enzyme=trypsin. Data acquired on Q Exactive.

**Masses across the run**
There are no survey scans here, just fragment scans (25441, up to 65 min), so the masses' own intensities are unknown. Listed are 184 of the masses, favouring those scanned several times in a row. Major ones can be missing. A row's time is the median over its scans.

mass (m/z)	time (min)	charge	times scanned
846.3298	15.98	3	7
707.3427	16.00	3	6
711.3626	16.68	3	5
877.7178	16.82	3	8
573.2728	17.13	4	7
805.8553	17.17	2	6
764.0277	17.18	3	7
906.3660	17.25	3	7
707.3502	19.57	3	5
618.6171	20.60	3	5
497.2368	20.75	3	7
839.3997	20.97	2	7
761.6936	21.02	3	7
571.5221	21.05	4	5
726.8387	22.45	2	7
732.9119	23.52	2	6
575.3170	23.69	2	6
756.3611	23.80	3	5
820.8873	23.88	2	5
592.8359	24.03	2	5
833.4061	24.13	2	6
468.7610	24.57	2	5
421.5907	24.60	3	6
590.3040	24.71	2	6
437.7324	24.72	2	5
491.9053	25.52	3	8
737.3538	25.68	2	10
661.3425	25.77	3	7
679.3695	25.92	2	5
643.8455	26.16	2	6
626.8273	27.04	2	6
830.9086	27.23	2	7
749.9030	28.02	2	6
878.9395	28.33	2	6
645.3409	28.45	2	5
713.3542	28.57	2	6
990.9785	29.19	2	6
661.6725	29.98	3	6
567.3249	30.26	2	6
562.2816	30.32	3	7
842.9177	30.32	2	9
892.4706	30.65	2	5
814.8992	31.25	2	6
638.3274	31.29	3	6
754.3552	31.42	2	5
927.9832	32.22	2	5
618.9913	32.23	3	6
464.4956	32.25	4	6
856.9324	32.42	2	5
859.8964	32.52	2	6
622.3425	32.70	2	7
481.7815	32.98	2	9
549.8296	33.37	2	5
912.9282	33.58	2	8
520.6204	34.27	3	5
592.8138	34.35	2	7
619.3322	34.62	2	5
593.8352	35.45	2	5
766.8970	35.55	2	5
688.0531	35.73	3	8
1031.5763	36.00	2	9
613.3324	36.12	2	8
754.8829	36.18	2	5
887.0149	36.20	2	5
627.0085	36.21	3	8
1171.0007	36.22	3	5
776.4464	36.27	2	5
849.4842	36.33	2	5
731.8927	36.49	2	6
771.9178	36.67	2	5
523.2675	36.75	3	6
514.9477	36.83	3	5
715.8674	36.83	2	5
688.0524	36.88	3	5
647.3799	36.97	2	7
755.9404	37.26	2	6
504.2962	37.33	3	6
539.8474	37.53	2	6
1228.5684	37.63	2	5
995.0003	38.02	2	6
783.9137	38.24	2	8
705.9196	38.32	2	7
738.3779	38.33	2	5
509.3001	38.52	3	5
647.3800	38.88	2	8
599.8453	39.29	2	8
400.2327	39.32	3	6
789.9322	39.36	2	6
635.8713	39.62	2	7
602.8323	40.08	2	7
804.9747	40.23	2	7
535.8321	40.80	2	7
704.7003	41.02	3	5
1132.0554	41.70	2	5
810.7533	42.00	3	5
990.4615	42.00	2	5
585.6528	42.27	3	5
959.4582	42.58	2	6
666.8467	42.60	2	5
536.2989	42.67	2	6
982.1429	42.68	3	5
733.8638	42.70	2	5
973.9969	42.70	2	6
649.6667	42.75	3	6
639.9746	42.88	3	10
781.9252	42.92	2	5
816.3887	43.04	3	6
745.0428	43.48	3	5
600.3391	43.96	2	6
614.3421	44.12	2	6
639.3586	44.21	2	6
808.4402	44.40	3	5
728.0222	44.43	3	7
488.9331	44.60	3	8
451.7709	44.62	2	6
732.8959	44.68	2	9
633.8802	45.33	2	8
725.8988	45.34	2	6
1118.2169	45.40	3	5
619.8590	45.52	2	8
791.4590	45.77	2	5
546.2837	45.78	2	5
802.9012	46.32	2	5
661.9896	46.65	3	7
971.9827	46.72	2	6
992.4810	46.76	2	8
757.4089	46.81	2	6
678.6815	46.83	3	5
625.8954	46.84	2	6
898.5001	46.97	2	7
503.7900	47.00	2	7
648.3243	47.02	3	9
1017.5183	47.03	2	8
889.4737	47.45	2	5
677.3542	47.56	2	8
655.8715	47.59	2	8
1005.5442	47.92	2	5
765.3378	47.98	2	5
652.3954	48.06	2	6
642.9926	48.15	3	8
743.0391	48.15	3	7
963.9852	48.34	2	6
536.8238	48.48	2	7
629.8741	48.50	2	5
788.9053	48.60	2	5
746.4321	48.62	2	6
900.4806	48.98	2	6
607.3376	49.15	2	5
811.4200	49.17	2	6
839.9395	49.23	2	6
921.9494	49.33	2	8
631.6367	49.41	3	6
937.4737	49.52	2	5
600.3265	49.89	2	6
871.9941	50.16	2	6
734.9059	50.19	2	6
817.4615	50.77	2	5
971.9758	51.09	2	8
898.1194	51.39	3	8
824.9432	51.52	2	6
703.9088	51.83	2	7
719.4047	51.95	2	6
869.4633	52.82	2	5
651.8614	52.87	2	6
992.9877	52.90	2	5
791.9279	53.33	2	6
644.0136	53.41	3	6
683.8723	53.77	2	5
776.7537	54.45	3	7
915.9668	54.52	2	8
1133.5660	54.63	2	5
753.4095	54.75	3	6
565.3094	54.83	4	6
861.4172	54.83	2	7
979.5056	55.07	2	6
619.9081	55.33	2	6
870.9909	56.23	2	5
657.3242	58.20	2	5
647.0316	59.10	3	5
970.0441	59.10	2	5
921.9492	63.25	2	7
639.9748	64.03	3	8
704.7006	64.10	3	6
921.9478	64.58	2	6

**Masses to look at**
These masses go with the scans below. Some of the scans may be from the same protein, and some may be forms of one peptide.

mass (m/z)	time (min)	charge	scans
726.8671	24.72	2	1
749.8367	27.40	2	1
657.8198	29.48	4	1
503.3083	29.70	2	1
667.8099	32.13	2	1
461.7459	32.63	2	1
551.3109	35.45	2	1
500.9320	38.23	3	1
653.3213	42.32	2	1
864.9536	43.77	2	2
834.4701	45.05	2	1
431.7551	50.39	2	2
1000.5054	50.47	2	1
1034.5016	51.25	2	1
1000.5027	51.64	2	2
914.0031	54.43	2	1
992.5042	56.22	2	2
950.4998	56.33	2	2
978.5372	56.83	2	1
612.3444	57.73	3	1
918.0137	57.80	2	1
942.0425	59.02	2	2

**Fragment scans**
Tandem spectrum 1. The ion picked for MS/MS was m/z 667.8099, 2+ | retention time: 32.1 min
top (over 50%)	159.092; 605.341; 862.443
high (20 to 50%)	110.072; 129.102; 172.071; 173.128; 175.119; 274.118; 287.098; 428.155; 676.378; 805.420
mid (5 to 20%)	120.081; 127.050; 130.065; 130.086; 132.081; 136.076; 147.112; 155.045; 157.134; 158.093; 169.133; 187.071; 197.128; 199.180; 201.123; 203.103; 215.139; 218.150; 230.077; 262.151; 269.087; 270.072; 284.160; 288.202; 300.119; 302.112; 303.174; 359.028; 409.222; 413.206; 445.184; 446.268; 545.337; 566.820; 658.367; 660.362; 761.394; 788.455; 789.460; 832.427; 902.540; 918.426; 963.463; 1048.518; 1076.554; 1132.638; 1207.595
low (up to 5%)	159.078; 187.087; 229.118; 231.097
Ion assignments:
  175.119 y1 +R
  262.151 y2 +S
  409.222 y3 +F
  605.341 y5 +PV
  676.378 y6 +A
  805.420 y7 +E
  862.443 y8 +G
  1048.518 y9 +W
  172.071 b2 +GN
  287.098 b3 +D
  158.093 y1-NH3
  658.367 y6-H2O
  155.045 b2-NH3
  269.087 b3-H2O
  270.072 b3-NH3
  159.078 GE-CO internal
  169.133 PV-CO internal
  187.071 GE internal
  197.128 PV internal
  230.077 ND internal
  274.118 DW-CO internal
  302.112 DW internal
  120.081 immonium F
  159.092 immonium W
Assignment: GNDWGEAPVFSR
Estimated probability: 99%

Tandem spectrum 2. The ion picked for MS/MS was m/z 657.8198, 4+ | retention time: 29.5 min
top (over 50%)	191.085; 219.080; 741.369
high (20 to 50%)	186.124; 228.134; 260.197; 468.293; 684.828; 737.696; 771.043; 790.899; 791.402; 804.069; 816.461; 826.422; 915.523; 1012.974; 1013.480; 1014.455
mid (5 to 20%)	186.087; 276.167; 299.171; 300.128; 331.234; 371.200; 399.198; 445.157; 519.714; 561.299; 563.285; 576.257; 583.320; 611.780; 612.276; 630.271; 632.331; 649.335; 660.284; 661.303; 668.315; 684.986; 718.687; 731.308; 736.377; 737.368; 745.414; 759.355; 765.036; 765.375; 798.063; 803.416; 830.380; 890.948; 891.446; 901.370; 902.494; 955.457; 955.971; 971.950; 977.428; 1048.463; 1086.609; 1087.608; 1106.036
Ion assignments:
  260.197 y2 +LK
  331.234 y3 +A
  468.293 y4 +H
  583.320 y5 +D
  563.285 y10^2
  684.828 y12^2 +NE
  741.369 y13^2 +L
  790.899 y14^2 +V
  826.422 y15^2 +A
  890.948 y16^2 +E
  955.457 y17^2 +E
  1012.974 y18^2 +D
  737.368 y20^3 +GK
  771.043 y21^3 +T
  804.069 y22^3 +V
  219.080 b2 +SM
  977.428 b9
  1048.463 b10 +A
  830.380 b8-H2O
  191.085 a2
  186.124 GK internal
  228.134 LN internal
  445.157 DEEA internal
  737.696 y20^3+i
  791.402 y14^2+i
  891.446 y16^2+i
  1013.480 y18^2+i
Assignment: SMVTGKDEEAVLNEAERGEDHALK
Estimated probability: 99%
Another precursor seems to contribute: ANNVVAIAGIDTR (2+, m/z 657.36): b2 186.087, y2 276.167, b3 300.128, b4 399.198, y5 561.299, y6 632.331, y8 816.461, y9 915.523

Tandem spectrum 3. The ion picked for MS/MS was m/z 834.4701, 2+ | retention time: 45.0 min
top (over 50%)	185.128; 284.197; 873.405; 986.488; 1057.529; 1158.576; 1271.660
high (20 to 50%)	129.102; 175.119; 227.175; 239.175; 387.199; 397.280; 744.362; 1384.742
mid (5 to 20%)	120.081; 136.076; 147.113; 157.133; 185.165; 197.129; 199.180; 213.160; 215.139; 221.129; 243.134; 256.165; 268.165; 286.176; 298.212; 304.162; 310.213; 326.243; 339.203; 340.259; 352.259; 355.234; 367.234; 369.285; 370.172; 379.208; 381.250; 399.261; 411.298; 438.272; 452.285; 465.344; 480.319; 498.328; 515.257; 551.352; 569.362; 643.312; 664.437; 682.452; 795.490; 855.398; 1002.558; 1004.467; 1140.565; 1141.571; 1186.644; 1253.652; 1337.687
Ion assignments:
  175.119 y1 +R
  387.199 y3 +PD
  515.257 y4 +Q
  643.312 y5 +Q
  744.362 y6 +T
  873.405 y7 +E
  986.488 y8 +L
  1057.529 y9 +A
  1158.576 y10 +T
  1271.660 y11 +L
  1384.742 y12 +L
  185.128 b2 +LA
  284.197 b3 +V
  397.280 b4 +L
  682.452 b7 +LTA
  370.172 y3-NH3
  855.398 y7-H2O
  1140.565 y10-H2O
  1253.652 y11-H2O
  664.437 b7-H2O
  157.133 a2
  369.285 a4
  185.165 VL-CO internal
  197.129 LT-H2O internal
  199.180 LL-CO internal
  213.160 VL internal
  215.139 LT internal
  227.175 LL internal
  243.134 LE internal
  268.165 LTA-H2O internal
  286.176 LTA internal
  326.243 VLL internal
  399.261 LLTA internal
  1141.571 y10-H2O+i
Assignment: LAVLLTALETQQPDR
Estimated probability: 99%

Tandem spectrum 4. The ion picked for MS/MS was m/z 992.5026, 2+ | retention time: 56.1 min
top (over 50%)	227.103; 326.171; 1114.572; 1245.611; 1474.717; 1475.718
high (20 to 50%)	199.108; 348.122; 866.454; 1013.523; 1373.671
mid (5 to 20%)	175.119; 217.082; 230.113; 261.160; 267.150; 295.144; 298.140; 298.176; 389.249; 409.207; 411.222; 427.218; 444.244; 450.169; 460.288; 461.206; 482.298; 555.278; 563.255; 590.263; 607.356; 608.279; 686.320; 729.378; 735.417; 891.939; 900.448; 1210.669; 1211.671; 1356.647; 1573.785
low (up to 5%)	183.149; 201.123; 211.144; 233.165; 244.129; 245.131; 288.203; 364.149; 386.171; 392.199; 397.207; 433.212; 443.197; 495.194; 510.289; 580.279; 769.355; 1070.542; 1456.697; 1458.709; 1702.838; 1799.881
Ion assignments: no ion series assigned
Assignment: none found

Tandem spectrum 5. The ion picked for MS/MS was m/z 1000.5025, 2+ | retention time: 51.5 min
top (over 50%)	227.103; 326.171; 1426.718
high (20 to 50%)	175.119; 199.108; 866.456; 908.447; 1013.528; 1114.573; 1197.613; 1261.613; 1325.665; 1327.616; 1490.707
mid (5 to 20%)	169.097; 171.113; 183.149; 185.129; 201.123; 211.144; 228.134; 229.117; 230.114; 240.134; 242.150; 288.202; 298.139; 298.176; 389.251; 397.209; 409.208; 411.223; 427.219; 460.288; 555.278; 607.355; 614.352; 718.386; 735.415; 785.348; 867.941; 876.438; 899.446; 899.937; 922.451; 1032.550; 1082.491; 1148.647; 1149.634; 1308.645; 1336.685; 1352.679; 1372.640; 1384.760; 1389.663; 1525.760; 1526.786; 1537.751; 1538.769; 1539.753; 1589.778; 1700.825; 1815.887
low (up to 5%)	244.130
Ion assignments: no ion series assigned
Assignment: no reliable match

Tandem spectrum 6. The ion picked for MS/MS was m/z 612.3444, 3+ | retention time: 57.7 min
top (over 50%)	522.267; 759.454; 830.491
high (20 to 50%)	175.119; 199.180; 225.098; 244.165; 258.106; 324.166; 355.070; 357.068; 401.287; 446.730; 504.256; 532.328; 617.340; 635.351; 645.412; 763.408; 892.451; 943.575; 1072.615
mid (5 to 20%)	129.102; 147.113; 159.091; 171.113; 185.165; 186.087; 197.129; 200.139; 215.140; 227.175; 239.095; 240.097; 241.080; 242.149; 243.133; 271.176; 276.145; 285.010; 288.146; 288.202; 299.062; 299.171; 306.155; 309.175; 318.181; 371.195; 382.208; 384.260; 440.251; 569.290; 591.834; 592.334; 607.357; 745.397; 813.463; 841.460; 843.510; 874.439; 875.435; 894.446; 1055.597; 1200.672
Ion assignments:
  175.119 y1 +R
  288.202 y2 +L
  401.287 y3 +L
  532.328 y4 +M
  645.412 y5 +L
  759.454 y6 +N
  830.491 y7 +A
  943.575 y8 +I
  1072.615 y9 +E
  1200.672 y10 +Q
  225.098 b2 +HS
  324.166 b3 +V
  522.267 b5 +PT
  635.351 b6 +I
  318.181 b6^2
  763.408 b7 +Q
  382.208 b7^2
  892.451 b8 +E
  446.730 b8^2
  271.176 y2-NH3
  384.260 y3-NH3
  813.463 y7-NH3
  1055.597 y9-NH3
  591.834 y10-H2O^2
  592.334 y10-NH3^2
  306.155 b3-H2O
  504.256 b5-H2O
  617.340 b6-H2O
  309.175 b6-H2O^2
  745.397 b7-H2O
  874.439 b8-H2O
  607.357 a6
  186.087 AN internal
  197.129 VP internal
  199.180 LL-CO internal
  215.140 TI internal
  227.175 LL internal
  242.149 IQ internal
  243.133 EI internal
  299.171 IAN internal
  371.195 IQE internal
  440.251 PTIQ internal
  569.290 PTIQE internal
Assignment: HSVPTIQEIANLMLLR
Estimated probability: 99%

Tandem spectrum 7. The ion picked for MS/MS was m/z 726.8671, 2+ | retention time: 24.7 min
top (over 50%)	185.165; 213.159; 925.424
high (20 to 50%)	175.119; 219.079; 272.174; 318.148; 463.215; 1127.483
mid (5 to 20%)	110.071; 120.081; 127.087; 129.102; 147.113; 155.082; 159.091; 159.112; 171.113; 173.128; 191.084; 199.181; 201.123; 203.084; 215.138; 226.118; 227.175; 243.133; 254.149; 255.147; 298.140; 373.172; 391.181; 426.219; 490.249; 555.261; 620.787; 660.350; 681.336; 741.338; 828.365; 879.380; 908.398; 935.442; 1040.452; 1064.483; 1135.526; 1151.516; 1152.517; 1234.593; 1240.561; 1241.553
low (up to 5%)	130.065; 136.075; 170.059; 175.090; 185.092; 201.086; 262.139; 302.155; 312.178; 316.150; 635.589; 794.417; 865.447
Ion assignments:
  175.119 y1 +R
  312.178 y2 +H
  426.219 y3 +N
  555.261 y4 +E
  741.338 y5 +W
  828.365 y6 +S
  925.424 y7 +P
  463.215 y7^2
  1040.452 y8 +N[+0.9840]
  1127.483 y9 +S
  1240.561 y10 +I
  620.787 y10^2
  213.159 b2 +VL
  908.398 y7-NH3
  185.165 a2
  173.128 IS-CO internal
  185.092 PS internal
  199.181 LI-CO internal
  201.123 IS internal
  227.175 LI internal
  298.140 ISN[+0.9840]-H2O internal
  316.150 ISN[+0.9840] internal
  110.071 immonium H
  159.091 immonium W
  1241.553 y10+i
Assignment: VLISN[+0.9840]PSWENHR
Estimated probability: 99%

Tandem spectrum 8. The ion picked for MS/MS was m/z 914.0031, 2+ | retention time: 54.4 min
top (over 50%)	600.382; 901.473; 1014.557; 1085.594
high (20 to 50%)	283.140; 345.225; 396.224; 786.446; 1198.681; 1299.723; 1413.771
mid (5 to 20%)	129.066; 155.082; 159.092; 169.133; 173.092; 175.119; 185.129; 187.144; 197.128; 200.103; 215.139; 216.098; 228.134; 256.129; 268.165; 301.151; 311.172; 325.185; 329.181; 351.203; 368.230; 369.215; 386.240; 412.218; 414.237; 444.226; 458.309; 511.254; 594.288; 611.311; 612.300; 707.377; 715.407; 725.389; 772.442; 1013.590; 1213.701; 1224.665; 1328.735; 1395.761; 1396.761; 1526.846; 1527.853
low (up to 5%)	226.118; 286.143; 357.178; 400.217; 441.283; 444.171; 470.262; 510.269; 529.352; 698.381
Ion assignments:
  175.119 y1 +R
  345.225 y3 +GL
  458.309 y4 +I
  529.352 y5 +A
  600.382 y6 +A
  715.407 y7 +D
  786.446 y8 +A
  901.473 y9 +D
  1014.557 y10 +L
  1085.594 y11 +A
  1198.681 y12 +L
  1299.723 y13 +T
  129.066 b2 +GA
  441.283 y4-NH3
  698.381 y7-NH3
  510.269 b6-H2O
  511.254 b6-NH3
  611.311 b7-H2O
  612.300 b7-NH3
  725.389 b8-NH3
  185.129 AL internal
  187.144 TL-CO internal
  197.128 TL-H2O internal
  200.103 AQ internal
  215.139 TL internal
  400.217 QALS internal
Assignment: GAQALSTLALDADAAIGLR
Estimated probability: 98%

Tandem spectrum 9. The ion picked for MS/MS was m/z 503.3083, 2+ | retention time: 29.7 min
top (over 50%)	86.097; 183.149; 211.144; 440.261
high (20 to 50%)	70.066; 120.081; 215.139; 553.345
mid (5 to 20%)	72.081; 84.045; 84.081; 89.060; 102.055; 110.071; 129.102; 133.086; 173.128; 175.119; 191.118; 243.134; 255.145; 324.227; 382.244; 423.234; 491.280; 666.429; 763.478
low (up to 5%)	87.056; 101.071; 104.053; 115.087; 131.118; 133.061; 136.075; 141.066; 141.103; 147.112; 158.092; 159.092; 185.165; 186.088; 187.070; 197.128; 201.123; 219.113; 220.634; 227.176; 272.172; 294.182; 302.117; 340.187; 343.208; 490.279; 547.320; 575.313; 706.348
Ion assignments:
  175.119 y1 +R
  272.172 y2 +P
  343.208 y3 +A
  440.261 y4 +P
  220.634 y4^2
  553.345 y5 +L
  666.429 y6 +L
  763.478 y7 +P
  382.244 y7^2
  243.134 b2 +LE
  340.187 b3 +P
  158.092 y1-NH3
  255.145 y2-NH3
  423.234 y4-NH3
  215.139 a2
  183.149 PL-CO internal
  211.144 PL internal
  227.176 LL internal
  324.227 PLL internal
  70.066 immonium P
  84.045 immonium E-H2O
  86.097 immonium L/I
  102.055 immonium E
Assignment: LEPLLPAPR
Estimated probability: 99%

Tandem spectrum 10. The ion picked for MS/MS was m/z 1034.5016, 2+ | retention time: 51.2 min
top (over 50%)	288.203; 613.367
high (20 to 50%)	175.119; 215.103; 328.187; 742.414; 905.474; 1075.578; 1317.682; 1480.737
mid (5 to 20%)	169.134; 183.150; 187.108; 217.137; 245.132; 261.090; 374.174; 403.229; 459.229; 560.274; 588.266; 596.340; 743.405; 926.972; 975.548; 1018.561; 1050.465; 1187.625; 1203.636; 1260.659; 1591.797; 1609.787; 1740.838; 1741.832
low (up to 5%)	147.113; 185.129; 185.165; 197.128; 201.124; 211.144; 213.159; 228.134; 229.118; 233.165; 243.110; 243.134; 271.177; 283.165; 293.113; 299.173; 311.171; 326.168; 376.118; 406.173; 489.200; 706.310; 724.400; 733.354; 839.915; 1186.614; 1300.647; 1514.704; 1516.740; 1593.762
Ion assignments:
  175.119 y1 +R
  288.203 y2 +L
  403.229 y3 +D
  613.367 y5 +PL
  742.414 y6 +E
  905.474 y7 +Y
  1018.561 y8 +L
  1075.578 y9 +G
  1203.636 y10 +Q
  1260.659 y11 +G
  1317.682 y12 +G
  1480.737 y13 +Y
  1609.787 y14 +E
  1740.838 y15 +M
  215.103 b2 +DV
  328.187 b3 +L
  459.229 b4 +M
  588.266 b5 +E
  1050.465 b10
  271.177 y2-NH3
  596.340 y5-NH3
  724.400 y6-H2O
  1186.614 y10-NH3
  1300.647 y12-NH3
  187.108 a2
  560.274 a5
  183.150 PL-CO internal
  185.165 VL-CO internal
  201.124 LD-CO internal
  211.144 PL internal
  213.159 VL internal
  217.137 LM-CO internal
  229.118 LD internal
  243.110 GGQ internal
  245.132 LM internal
  261.090 ME internal
  293.113 EY internal
  299.173 QGL internal
  374.174 LME internal
  406.173 YGGQ internal
  1741.832 y15+i
Assignment: DVLMEYGGQGLYEPLDLR
Estimated probability: 99%

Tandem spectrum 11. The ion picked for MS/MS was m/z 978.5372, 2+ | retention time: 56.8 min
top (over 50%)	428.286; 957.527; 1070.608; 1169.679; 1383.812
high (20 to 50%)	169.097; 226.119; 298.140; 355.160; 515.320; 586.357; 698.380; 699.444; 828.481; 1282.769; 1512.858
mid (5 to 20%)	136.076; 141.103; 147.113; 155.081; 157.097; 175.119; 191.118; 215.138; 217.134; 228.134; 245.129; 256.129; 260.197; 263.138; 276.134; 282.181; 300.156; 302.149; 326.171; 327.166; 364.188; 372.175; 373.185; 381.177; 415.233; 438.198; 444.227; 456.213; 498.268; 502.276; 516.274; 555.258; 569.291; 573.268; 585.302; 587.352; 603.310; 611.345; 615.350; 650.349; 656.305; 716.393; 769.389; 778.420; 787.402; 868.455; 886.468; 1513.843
Ion assignments:
  147.113 y1 +K
  260.197 y2 +I
  428.286 y4 +PA
  515.320 y5 +S
  586.357 y6 +A
  699.444 y7 +I
  828.481 y8 +E
  957.527 y9 +E
  1070.608 y10 +L
  1169.679 y11 +V
  1282.769 y12 +L
  1383.812 y13 +T
  1512.858 y14 +E
  276.134 b3 +AFG
  373.185 b4 +P
  444.227 b5 +A
  573.268 b6 +E
  787.402 b8 +TL
  886.468 b9 +V
  555.258 b6-H2O
  656.305 b7-H2O
  769.389 b8-H2O
  868.455 b9-H2O
  191.118 a2
  141.103 PA-CO internal
  155.081 GP internal
  169.097 PA internal
  215.138 TL internal
  226.119 GPA internal
  256.129 ASP internal
  282.181 PAI internal
  298.140 PAE internal
  302.149 FGP internal
  327.166 ASPA internal
  355.160 GPAE internal
  372.175 LEE internal
  611.345 PAETLV internal
Assignment: AFGPAETLVLEEIASPAIK
Estimated probability: 99%

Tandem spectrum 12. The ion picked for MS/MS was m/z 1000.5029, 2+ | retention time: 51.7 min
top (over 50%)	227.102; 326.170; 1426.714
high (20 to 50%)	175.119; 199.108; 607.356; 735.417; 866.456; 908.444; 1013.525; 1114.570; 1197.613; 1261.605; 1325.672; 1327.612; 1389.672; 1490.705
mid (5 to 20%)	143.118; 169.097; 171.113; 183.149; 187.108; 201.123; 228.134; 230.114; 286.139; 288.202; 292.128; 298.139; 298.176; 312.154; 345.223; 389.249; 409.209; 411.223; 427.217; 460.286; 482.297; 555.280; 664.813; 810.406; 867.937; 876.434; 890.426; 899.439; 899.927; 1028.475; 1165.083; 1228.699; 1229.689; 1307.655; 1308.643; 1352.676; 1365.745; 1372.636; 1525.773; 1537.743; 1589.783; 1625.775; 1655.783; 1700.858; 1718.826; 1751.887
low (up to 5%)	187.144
Ion assignments: no ion series assigned
Assignment: no peptide assigned

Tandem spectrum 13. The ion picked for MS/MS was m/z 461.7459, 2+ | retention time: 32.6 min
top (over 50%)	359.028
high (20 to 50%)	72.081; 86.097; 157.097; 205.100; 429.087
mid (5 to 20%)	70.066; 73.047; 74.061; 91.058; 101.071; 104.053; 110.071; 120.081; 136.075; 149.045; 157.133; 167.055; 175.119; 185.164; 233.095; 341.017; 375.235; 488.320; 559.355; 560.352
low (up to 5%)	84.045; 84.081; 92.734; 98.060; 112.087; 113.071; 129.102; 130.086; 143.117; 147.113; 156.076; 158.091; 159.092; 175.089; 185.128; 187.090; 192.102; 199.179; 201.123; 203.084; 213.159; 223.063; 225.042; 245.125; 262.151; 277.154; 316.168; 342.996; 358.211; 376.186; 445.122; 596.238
Ion assignments:
  175.119 y1 +R
  262.151 y2 +S
  375.235 y3 +L
  488.320 y4 +L
  559.355 y5 +A
  233.095 b2 +TM
  158.091 y1-NH3
  245.125 y2-NH3
  358.211 y3-NH3
  74.061 a1
  205.100 a2
  316.168 MAL internal
  86.097 immonium L/I
  104.053 immonium M
  112.087 immonium R-NH3
Assignment: TMMALLSR
Estimated probability: 99%

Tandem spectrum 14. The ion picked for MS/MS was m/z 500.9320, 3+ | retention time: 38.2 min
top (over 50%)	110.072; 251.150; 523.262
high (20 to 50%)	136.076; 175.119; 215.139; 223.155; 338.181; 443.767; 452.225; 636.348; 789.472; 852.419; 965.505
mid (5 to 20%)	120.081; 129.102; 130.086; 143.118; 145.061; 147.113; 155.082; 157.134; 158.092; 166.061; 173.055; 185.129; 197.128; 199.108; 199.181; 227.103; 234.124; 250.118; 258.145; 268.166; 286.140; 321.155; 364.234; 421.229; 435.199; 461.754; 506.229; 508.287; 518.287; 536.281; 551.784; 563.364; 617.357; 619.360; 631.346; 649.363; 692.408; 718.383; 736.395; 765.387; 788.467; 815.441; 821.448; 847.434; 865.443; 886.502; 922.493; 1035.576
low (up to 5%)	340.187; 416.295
Ion assignments:
  175.119 y1 +R
  338.181 y2 +Y
  452.225 y3 +N
  523.262 y4 +A
  636.348 y5 +I
  765.387 y6 +E
  852.419 y7 +S
  965.505 y8 +I
  551.784 y9^2 +H
  173.055 b2 +DG
  286.140 b3 +L
  536.281 b5 +LH
  649.363 b6 +I
  736.395 b7 +S
  865.443 b8 +E
  158.092 y1-NH3
  321.155 y2-NH3
  435.199 y3-NH3
  506.229 y4-NH3
  718.383 b7-H2O
  847.434 b8-H2O
  145.061 a2
  258.145 a3
  508.287 a5
  157.134 IA-CO internal
  185.129 IA internal
  223.155 LH-CO internal
  251.150 LH internal
  364.234 LLH internal
  110.072 immonium H
  136.076 immonium Y
Assignment: DGLLHISEIANYR
Estimated probability: 99%

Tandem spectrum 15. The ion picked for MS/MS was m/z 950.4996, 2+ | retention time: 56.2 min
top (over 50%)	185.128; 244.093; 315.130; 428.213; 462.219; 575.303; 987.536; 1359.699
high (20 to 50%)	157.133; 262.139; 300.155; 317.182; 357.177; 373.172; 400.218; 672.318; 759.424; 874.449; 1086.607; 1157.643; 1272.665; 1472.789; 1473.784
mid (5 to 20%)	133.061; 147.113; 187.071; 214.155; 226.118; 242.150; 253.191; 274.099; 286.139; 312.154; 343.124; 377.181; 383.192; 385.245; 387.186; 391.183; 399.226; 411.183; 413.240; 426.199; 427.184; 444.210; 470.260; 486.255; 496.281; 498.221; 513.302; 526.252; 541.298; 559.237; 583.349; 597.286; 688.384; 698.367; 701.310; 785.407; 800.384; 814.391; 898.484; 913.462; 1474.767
Ion assignments:
  147.113 y1 +K
  262.139 y2 +D
  391.183 y3 +E
  462.219 y4 +A
  575.303 y5 +I
  688.384 y6 +I
  759.424 y7 +A
  874.449 y8 +D
  987.536 y9 +L
  1086.607 y10 +V
  1157.643 y11 +A
  1272.665 y12 +D
  1359.699 y13 +S
  1472.789 y14 +I
  185.128 b2 +IA
  300.155 b3 +D
  428.213 b4 +Q
  541.298 b5 +I
  814.391 b8 +SDA
  913.462 b9 +V
  373.172 y3-H2O
  444.210 y4-H2O
  411.183 b4-NH3
  157.133 a2
  400.218 a4
  513.302 a5
  187.071 AD internal
  214.155 QI-CO internal
  242.150 QI internal
  244.093 DQ internal
  286.139 DAV internal
  315.130 ADQ internal
  357.177 DQI internal
  387.186 ISDA internal
  399.226 DAVL internal
  413.240 LDAI internal
  1473.784 y14+i
Assignment: IADQISDAVLDAIIAEDK
Estimated probability: 99%

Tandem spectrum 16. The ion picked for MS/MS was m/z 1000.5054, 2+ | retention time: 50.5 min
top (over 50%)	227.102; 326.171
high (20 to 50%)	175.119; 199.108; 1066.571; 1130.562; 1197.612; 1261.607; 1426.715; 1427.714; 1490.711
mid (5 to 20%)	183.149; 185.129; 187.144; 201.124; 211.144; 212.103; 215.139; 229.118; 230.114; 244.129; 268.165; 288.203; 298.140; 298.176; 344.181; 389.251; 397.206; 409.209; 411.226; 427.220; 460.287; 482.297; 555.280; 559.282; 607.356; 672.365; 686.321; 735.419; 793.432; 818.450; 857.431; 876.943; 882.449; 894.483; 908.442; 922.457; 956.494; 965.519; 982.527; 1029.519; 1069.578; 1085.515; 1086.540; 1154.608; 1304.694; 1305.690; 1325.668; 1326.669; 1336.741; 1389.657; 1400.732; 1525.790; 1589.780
Ion assignments: no ion series assigned
Assignment: no confident match

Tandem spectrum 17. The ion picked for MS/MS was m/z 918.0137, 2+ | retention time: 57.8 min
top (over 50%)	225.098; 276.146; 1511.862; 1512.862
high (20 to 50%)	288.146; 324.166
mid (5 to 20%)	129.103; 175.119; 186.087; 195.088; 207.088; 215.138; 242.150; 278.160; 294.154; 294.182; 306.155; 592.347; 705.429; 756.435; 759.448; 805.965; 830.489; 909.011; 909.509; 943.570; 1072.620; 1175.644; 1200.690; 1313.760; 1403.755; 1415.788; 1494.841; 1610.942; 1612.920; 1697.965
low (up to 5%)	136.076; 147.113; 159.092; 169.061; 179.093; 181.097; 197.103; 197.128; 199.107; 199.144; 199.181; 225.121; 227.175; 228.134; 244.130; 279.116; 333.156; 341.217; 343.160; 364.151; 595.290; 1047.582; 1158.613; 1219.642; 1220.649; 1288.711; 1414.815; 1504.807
Same neutral mass as scan 6, at another charge and at about the same time. Recurring here: scan 6's b2, b3, y1, y6, y7, y8, y9 and y10.
Ion assignments:
  175.119 y1 +R
  759.448 y6
  830.489 y7 +A
  943.570 y8 +I
  1072.620 y9 +E
  1200.690 y10 +Q
  1313.760 y11 +I
  1414.815 y12 +T
  1511.862 y13 +P
  756.435 y13^2
  1610.942 y14 +V
  805.965 y14^2
  1697.965 y15 +S
  225.098 b2 +HS
  324.166 b3 +V
  1494.841 y13-NH3
  207.088 b2-H2O
  306.155 b3-H2O
  197.103 a2
  909.011 parent-H2O^2
  909.509 parent-NH3^2
  181.097 PT-H2O internal
  186.087 AN internal
  197.128 VP internal
  199.107 PT internal
  199.181 LL-CO internal
  215.138 TI internal
  227.175 LL internal
  228.134 NL internal
  242.150 IQ internal
  1512.862 y13+i
Assignment: HSVPTIQEIANLMLLR
Estimated probability: 99%

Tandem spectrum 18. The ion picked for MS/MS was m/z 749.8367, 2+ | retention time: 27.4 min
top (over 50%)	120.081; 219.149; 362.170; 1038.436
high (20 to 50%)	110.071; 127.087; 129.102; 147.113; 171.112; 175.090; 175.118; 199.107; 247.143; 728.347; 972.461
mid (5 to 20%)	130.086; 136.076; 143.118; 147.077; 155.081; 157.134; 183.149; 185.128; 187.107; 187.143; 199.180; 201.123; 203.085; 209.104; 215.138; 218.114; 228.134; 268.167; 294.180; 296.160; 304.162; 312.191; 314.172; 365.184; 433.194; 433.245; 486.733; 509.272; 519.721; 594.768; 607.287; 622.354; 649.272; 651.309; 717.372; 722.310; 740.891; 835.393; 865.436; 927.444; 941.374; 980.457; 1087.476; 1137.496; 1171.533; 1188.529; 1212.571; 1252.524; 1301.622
Ion assignments:
  175.118 y1 +R
  304.162 y2 +E
  649.272 y5 +TDE
  941.374 y7 +YE
  1038.436 y8 +P
  519.721 y8^2
  1137.496 y9 +V
  1252.524 y10 +D
  247.143 b2 +FV
  362.170 b3 +D
  219.149 a2
  314.172 VDV internal
  120.081 immonium F
  136.076 immonium Y
Assignment: FVDVPYETDEER
Estimated probability: 99%

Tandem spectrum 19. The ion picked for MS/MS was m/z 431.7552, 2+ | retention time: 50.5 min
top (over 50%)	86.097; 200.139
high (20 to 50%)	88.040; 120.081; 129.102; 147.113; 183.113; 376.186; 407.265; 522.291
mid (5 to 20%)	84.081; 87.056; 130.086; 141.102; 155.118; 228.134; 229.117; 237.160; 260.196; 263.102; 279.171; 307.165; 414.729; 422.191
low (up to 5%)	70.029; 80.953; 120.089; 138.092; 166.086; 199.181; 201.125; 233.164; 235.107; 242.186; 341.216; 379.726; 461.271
Ion assignments:
  147.113 y1 +K
  260.196 y2 +L
  407.265 y3 +F
  522.291 y4 +D
  228.134 b2 +NL
  341.216 b3 +L
  129.102 y1-H2O
  130.086 y1-NH3
  242.186 y2-H2O
  87.056 a1
  200.139 a2
  201.125 LD-CO internal
  229.117 LD internal
  235.107 DF-CO internal
  263.102 DF internal
  376.186 LDF internal
  84.081 immonium K-NH3
  86.097 immonium L/I
  88.040 immonium D
  120.081 immonium F
Assignment: NLLDFLK
Estimated probability: 98%

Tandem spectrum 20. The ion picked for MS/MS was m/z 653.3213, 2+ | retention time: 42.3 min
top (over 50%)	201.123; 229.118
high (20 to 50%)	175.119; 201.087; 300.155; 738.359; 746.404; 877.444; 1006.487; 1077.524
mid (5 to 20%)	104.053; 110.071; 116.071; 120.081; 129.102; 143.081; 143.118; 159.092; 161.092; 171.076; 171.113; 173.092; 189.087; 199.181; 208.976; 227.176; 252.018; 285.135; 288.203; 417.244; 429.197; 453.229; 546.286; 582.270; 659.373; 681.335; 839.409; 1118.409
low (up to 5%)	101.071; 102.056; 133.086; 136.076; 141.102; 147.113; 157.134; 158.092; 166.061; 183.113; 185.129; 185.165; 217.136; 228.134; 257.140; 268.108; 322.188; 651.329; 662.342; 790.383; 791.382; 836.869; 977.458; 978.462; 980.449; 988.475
Ion assignments:
  175.119 y1 +R
  288.203 y2 +L
  417.244 y3 +E
  546.286 y4 +E
  659.373 y5 +L
  746.404 y6 +S
  877.444 y7 +M
  1006.487 y8 +E
  1077.524 y9 +A
  229.118 b2 +DL
  300.155 b3 +A
  429.197 b4 +E
  158.092 y1-NH3
  988.475 y8-H2O
  201.123 a2
  157.134 LA-CO internal
  173.092 AE-CO internal
  185.129 LA internal
  201.087 AE internal
  102.056 immonium E
  104.053 immonium M
Assignment: DLAEMSLEELR
Estimated probability: 99%

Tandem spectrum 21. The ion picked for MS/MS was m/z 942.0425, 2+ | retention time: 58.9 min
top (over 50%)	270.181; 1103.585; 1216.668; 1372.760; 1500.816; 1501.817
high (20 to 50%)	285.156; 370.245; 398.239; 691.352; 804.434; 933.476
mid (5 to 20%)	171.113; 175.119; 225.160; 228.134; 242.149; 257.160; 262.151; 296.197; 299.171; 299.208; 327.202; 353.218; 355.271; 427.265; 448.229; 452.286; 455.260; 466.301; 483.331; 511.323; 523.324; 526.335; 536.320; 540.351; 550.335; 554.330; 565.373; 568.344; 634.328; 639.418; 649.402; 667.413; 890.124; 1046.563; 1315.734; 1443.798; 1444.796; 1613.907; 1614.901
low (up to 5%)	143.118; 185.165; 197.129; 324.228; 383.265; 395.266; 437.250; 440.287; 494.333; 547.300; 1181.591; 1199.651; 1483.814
Ion assignments:
  175.119 y1 +R
  262.151 y2 +S
  448.229 y3 +W
  547.300 y4 +V
  634.328 y5 +S
  691.352 y6 +G
  804.434 y7 +L
  933.476 y8 +E
  1046.563 y9 +L
  1103.585 y10 +G
  1216.668 y11 +I
  1315.734 y12 +V
  1372.760 y13 +G
  1443.798 y14 +A
  1500.816 y15 +G
  1613.907 y16 +I
  171.113 b2 +LG
  270.181 b3 +V
  383.265 b4 +I
  440.287 b5 +G
  511.323 b6 +A
  568.344 b7 +G
  667.413 b8 +V
  1199.651 y11-NH3
  550.335 b7-H2O
  649.402 b8-H2O
  143.118 a2
  355.271 a4
  483.331 a6
  540.351 a7
  639.418 a8
  228.134 AGV internal
  242.149 IGA internal
  285.156 GAGV internal
  299.171 IGAG internal
  327.202 GVIG internal
  1444.796 y14+i
  1501.817 y15+i
  1614.901 y16+i
Assignment: LGVIGAGVIGLELGSVWSR
Estimated probability: 99%

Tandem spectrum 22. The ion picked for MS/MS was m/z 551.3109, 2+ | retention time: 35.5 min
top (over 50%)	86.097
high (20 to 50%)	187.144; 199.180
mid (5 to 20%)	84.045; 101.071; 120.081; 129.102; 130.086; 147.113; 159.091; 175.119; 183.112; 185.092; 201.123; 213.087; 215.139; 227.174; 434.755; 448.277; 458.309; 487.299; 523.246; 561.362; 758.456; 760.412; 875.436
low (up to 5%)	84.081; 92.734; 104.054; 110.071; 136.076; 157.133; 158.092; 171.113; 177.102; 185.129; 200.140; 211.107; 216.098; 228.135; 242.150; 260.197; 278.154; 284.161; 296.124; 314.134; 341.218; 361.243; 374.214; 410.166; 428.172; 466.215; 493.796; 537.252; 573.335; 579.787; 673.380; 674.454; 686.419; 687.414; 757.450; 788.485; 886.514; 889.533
Ion assignments:
  147.113 y1 +K
  260.197 y2 +I
  361.243 y3 +T
  448.277 y4 +S
  561.362 y5 +L
  788.485 y7 +NI
  889.533 y8 +T
  493.796 y9^2 +P
  213.087 b2 +DP
  314.134 b3 +T
  428.172 b4 +N
  129.102 y1-H2O
  130.086 y1-NH3
  296.124 b3-H2O
  410.166 b4-H2O
  523.246 b5-H2O
  185.092 a2
  183.112 LS-H2O internal
  199.180 IL-CO internal
  200.140 NI-CO internal
  201.123 LS internal
  216.098 TN internal
  227.174 IL internal
  228.135 NI internal
  341.218 NIL internal
  84.081 immonium K-NH3
  86.097 immonium L/I
Assignment: DPTNILSTIK
Estimated probability: 99%
Another precursor seems to contribute: TLQALDAVIR (2+, m/z 550.33): y1 175.119, b2 215.139, y4 458.309, y5 573.335, y6 686.419, y7 757.450

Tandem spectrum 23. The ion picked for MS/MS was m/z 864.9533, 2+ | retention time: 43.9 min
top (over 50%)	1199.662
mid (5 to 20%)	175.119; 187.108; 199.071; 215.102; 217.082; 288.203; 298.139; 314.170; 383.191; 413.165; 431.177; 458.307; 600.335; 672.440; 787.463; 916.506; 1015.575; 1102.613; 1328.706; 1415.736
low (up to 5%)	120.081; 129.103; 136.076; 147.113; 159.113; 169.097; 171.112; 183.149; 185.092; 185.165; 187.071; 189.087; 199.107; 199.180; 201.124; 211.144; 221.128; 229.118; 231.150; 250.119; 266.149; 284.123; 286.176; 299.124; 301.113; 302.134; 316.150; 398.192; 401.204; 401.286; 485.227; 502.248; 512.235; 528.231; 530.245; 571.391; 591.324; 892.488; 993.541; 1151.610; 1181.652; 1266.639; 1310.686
Ion assignments:
  175.119 y1 +R
  288.203 y2 +L
  401.286 y3 +I
  458.307 y4 +G
  571.391 y5 +I
  672.440 y6 +T
  787.463 y7 +D
  916.506 y8 +E
  1015.575 y9 +V
  1102.613 y10 +S
  1199.662 y11 +P
  600.335 y11^2
  1328.706 y12 +E
  1415.736 y13 +S
  215.102 b2 +VD
  314.170 b3 +V
  401.204 b4 +S
  530.245 b5 +E
  1181.652 y11-H2O
  591.324 y11-H2O^2
  1310.686 y12-H2O
  383.191 b4-H2O
  512.235 b5-H2O
  187.108 a2
  286.176 a3
  502.248 a5
  171.112 IG internal
  185.092 PS internal
  189.087 SE-CO internal
  199.071 SE-H2O internal
  201.124 VE-CO internal
  217.082 SE internal
  229.118 VE internal
  284.123 DVS-H2O internal
  298.139 VSE-H2O internal
  302.134 DVS internal
  316.150 VSE internal
  431.177 DVSE internal
  528.231 PSVED internal
Assignment: VDVSEPSVEDTIGILR
Estimated probability: 99%
Another precursor seems to contribute: GENYDGTTGTFADLLR (2+, m/z 865.40): b2 187.071, b3 301.113, y8 892.488, y9 993.541, y11 1151.610, y12 1266.639

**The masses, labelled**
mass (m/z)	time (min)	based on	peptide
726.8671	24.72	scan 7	VLISN[+0.9840]PSWENHR
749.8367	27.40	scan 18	FVDVPYETDEER
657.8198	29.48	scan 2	SMVTGKDEEAVLNEAERGEDHALK
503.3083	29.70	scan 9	LEPLLPAPR
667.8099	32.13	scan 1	GNDWGEAPVFSR
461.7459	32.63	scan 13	TMMALLSR
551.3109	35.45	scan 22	DPTNILSTIK
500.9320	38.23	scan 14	DGLLHISEIANYR
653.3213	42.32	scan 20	DLAEMSLEELR
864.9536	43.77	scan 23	VDVSEPSVEDTIGILR
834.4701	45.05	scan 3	LAVLLTALETQQPDR
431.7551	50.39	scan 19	NLLDFLK
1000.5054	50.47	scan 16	unknown
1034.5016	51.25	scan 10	DVLMEYGGQGLYEPLDLR
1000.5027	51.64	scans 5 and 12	unknown
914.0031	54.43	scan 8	GAQALSTLALDADAAIGLR
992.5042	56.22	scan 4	unknown
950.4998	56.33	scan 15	IADQISDAVLDAIIAEDK
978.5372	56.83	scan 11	AFGPAETLVLEEIASPAIK
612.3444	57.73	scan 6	HSVPTIQEIANLMLLR
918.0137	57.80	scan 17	HSVPTIQEIANLMLLR
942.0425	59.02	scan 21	LGVIGAGVIGLELGSVWSR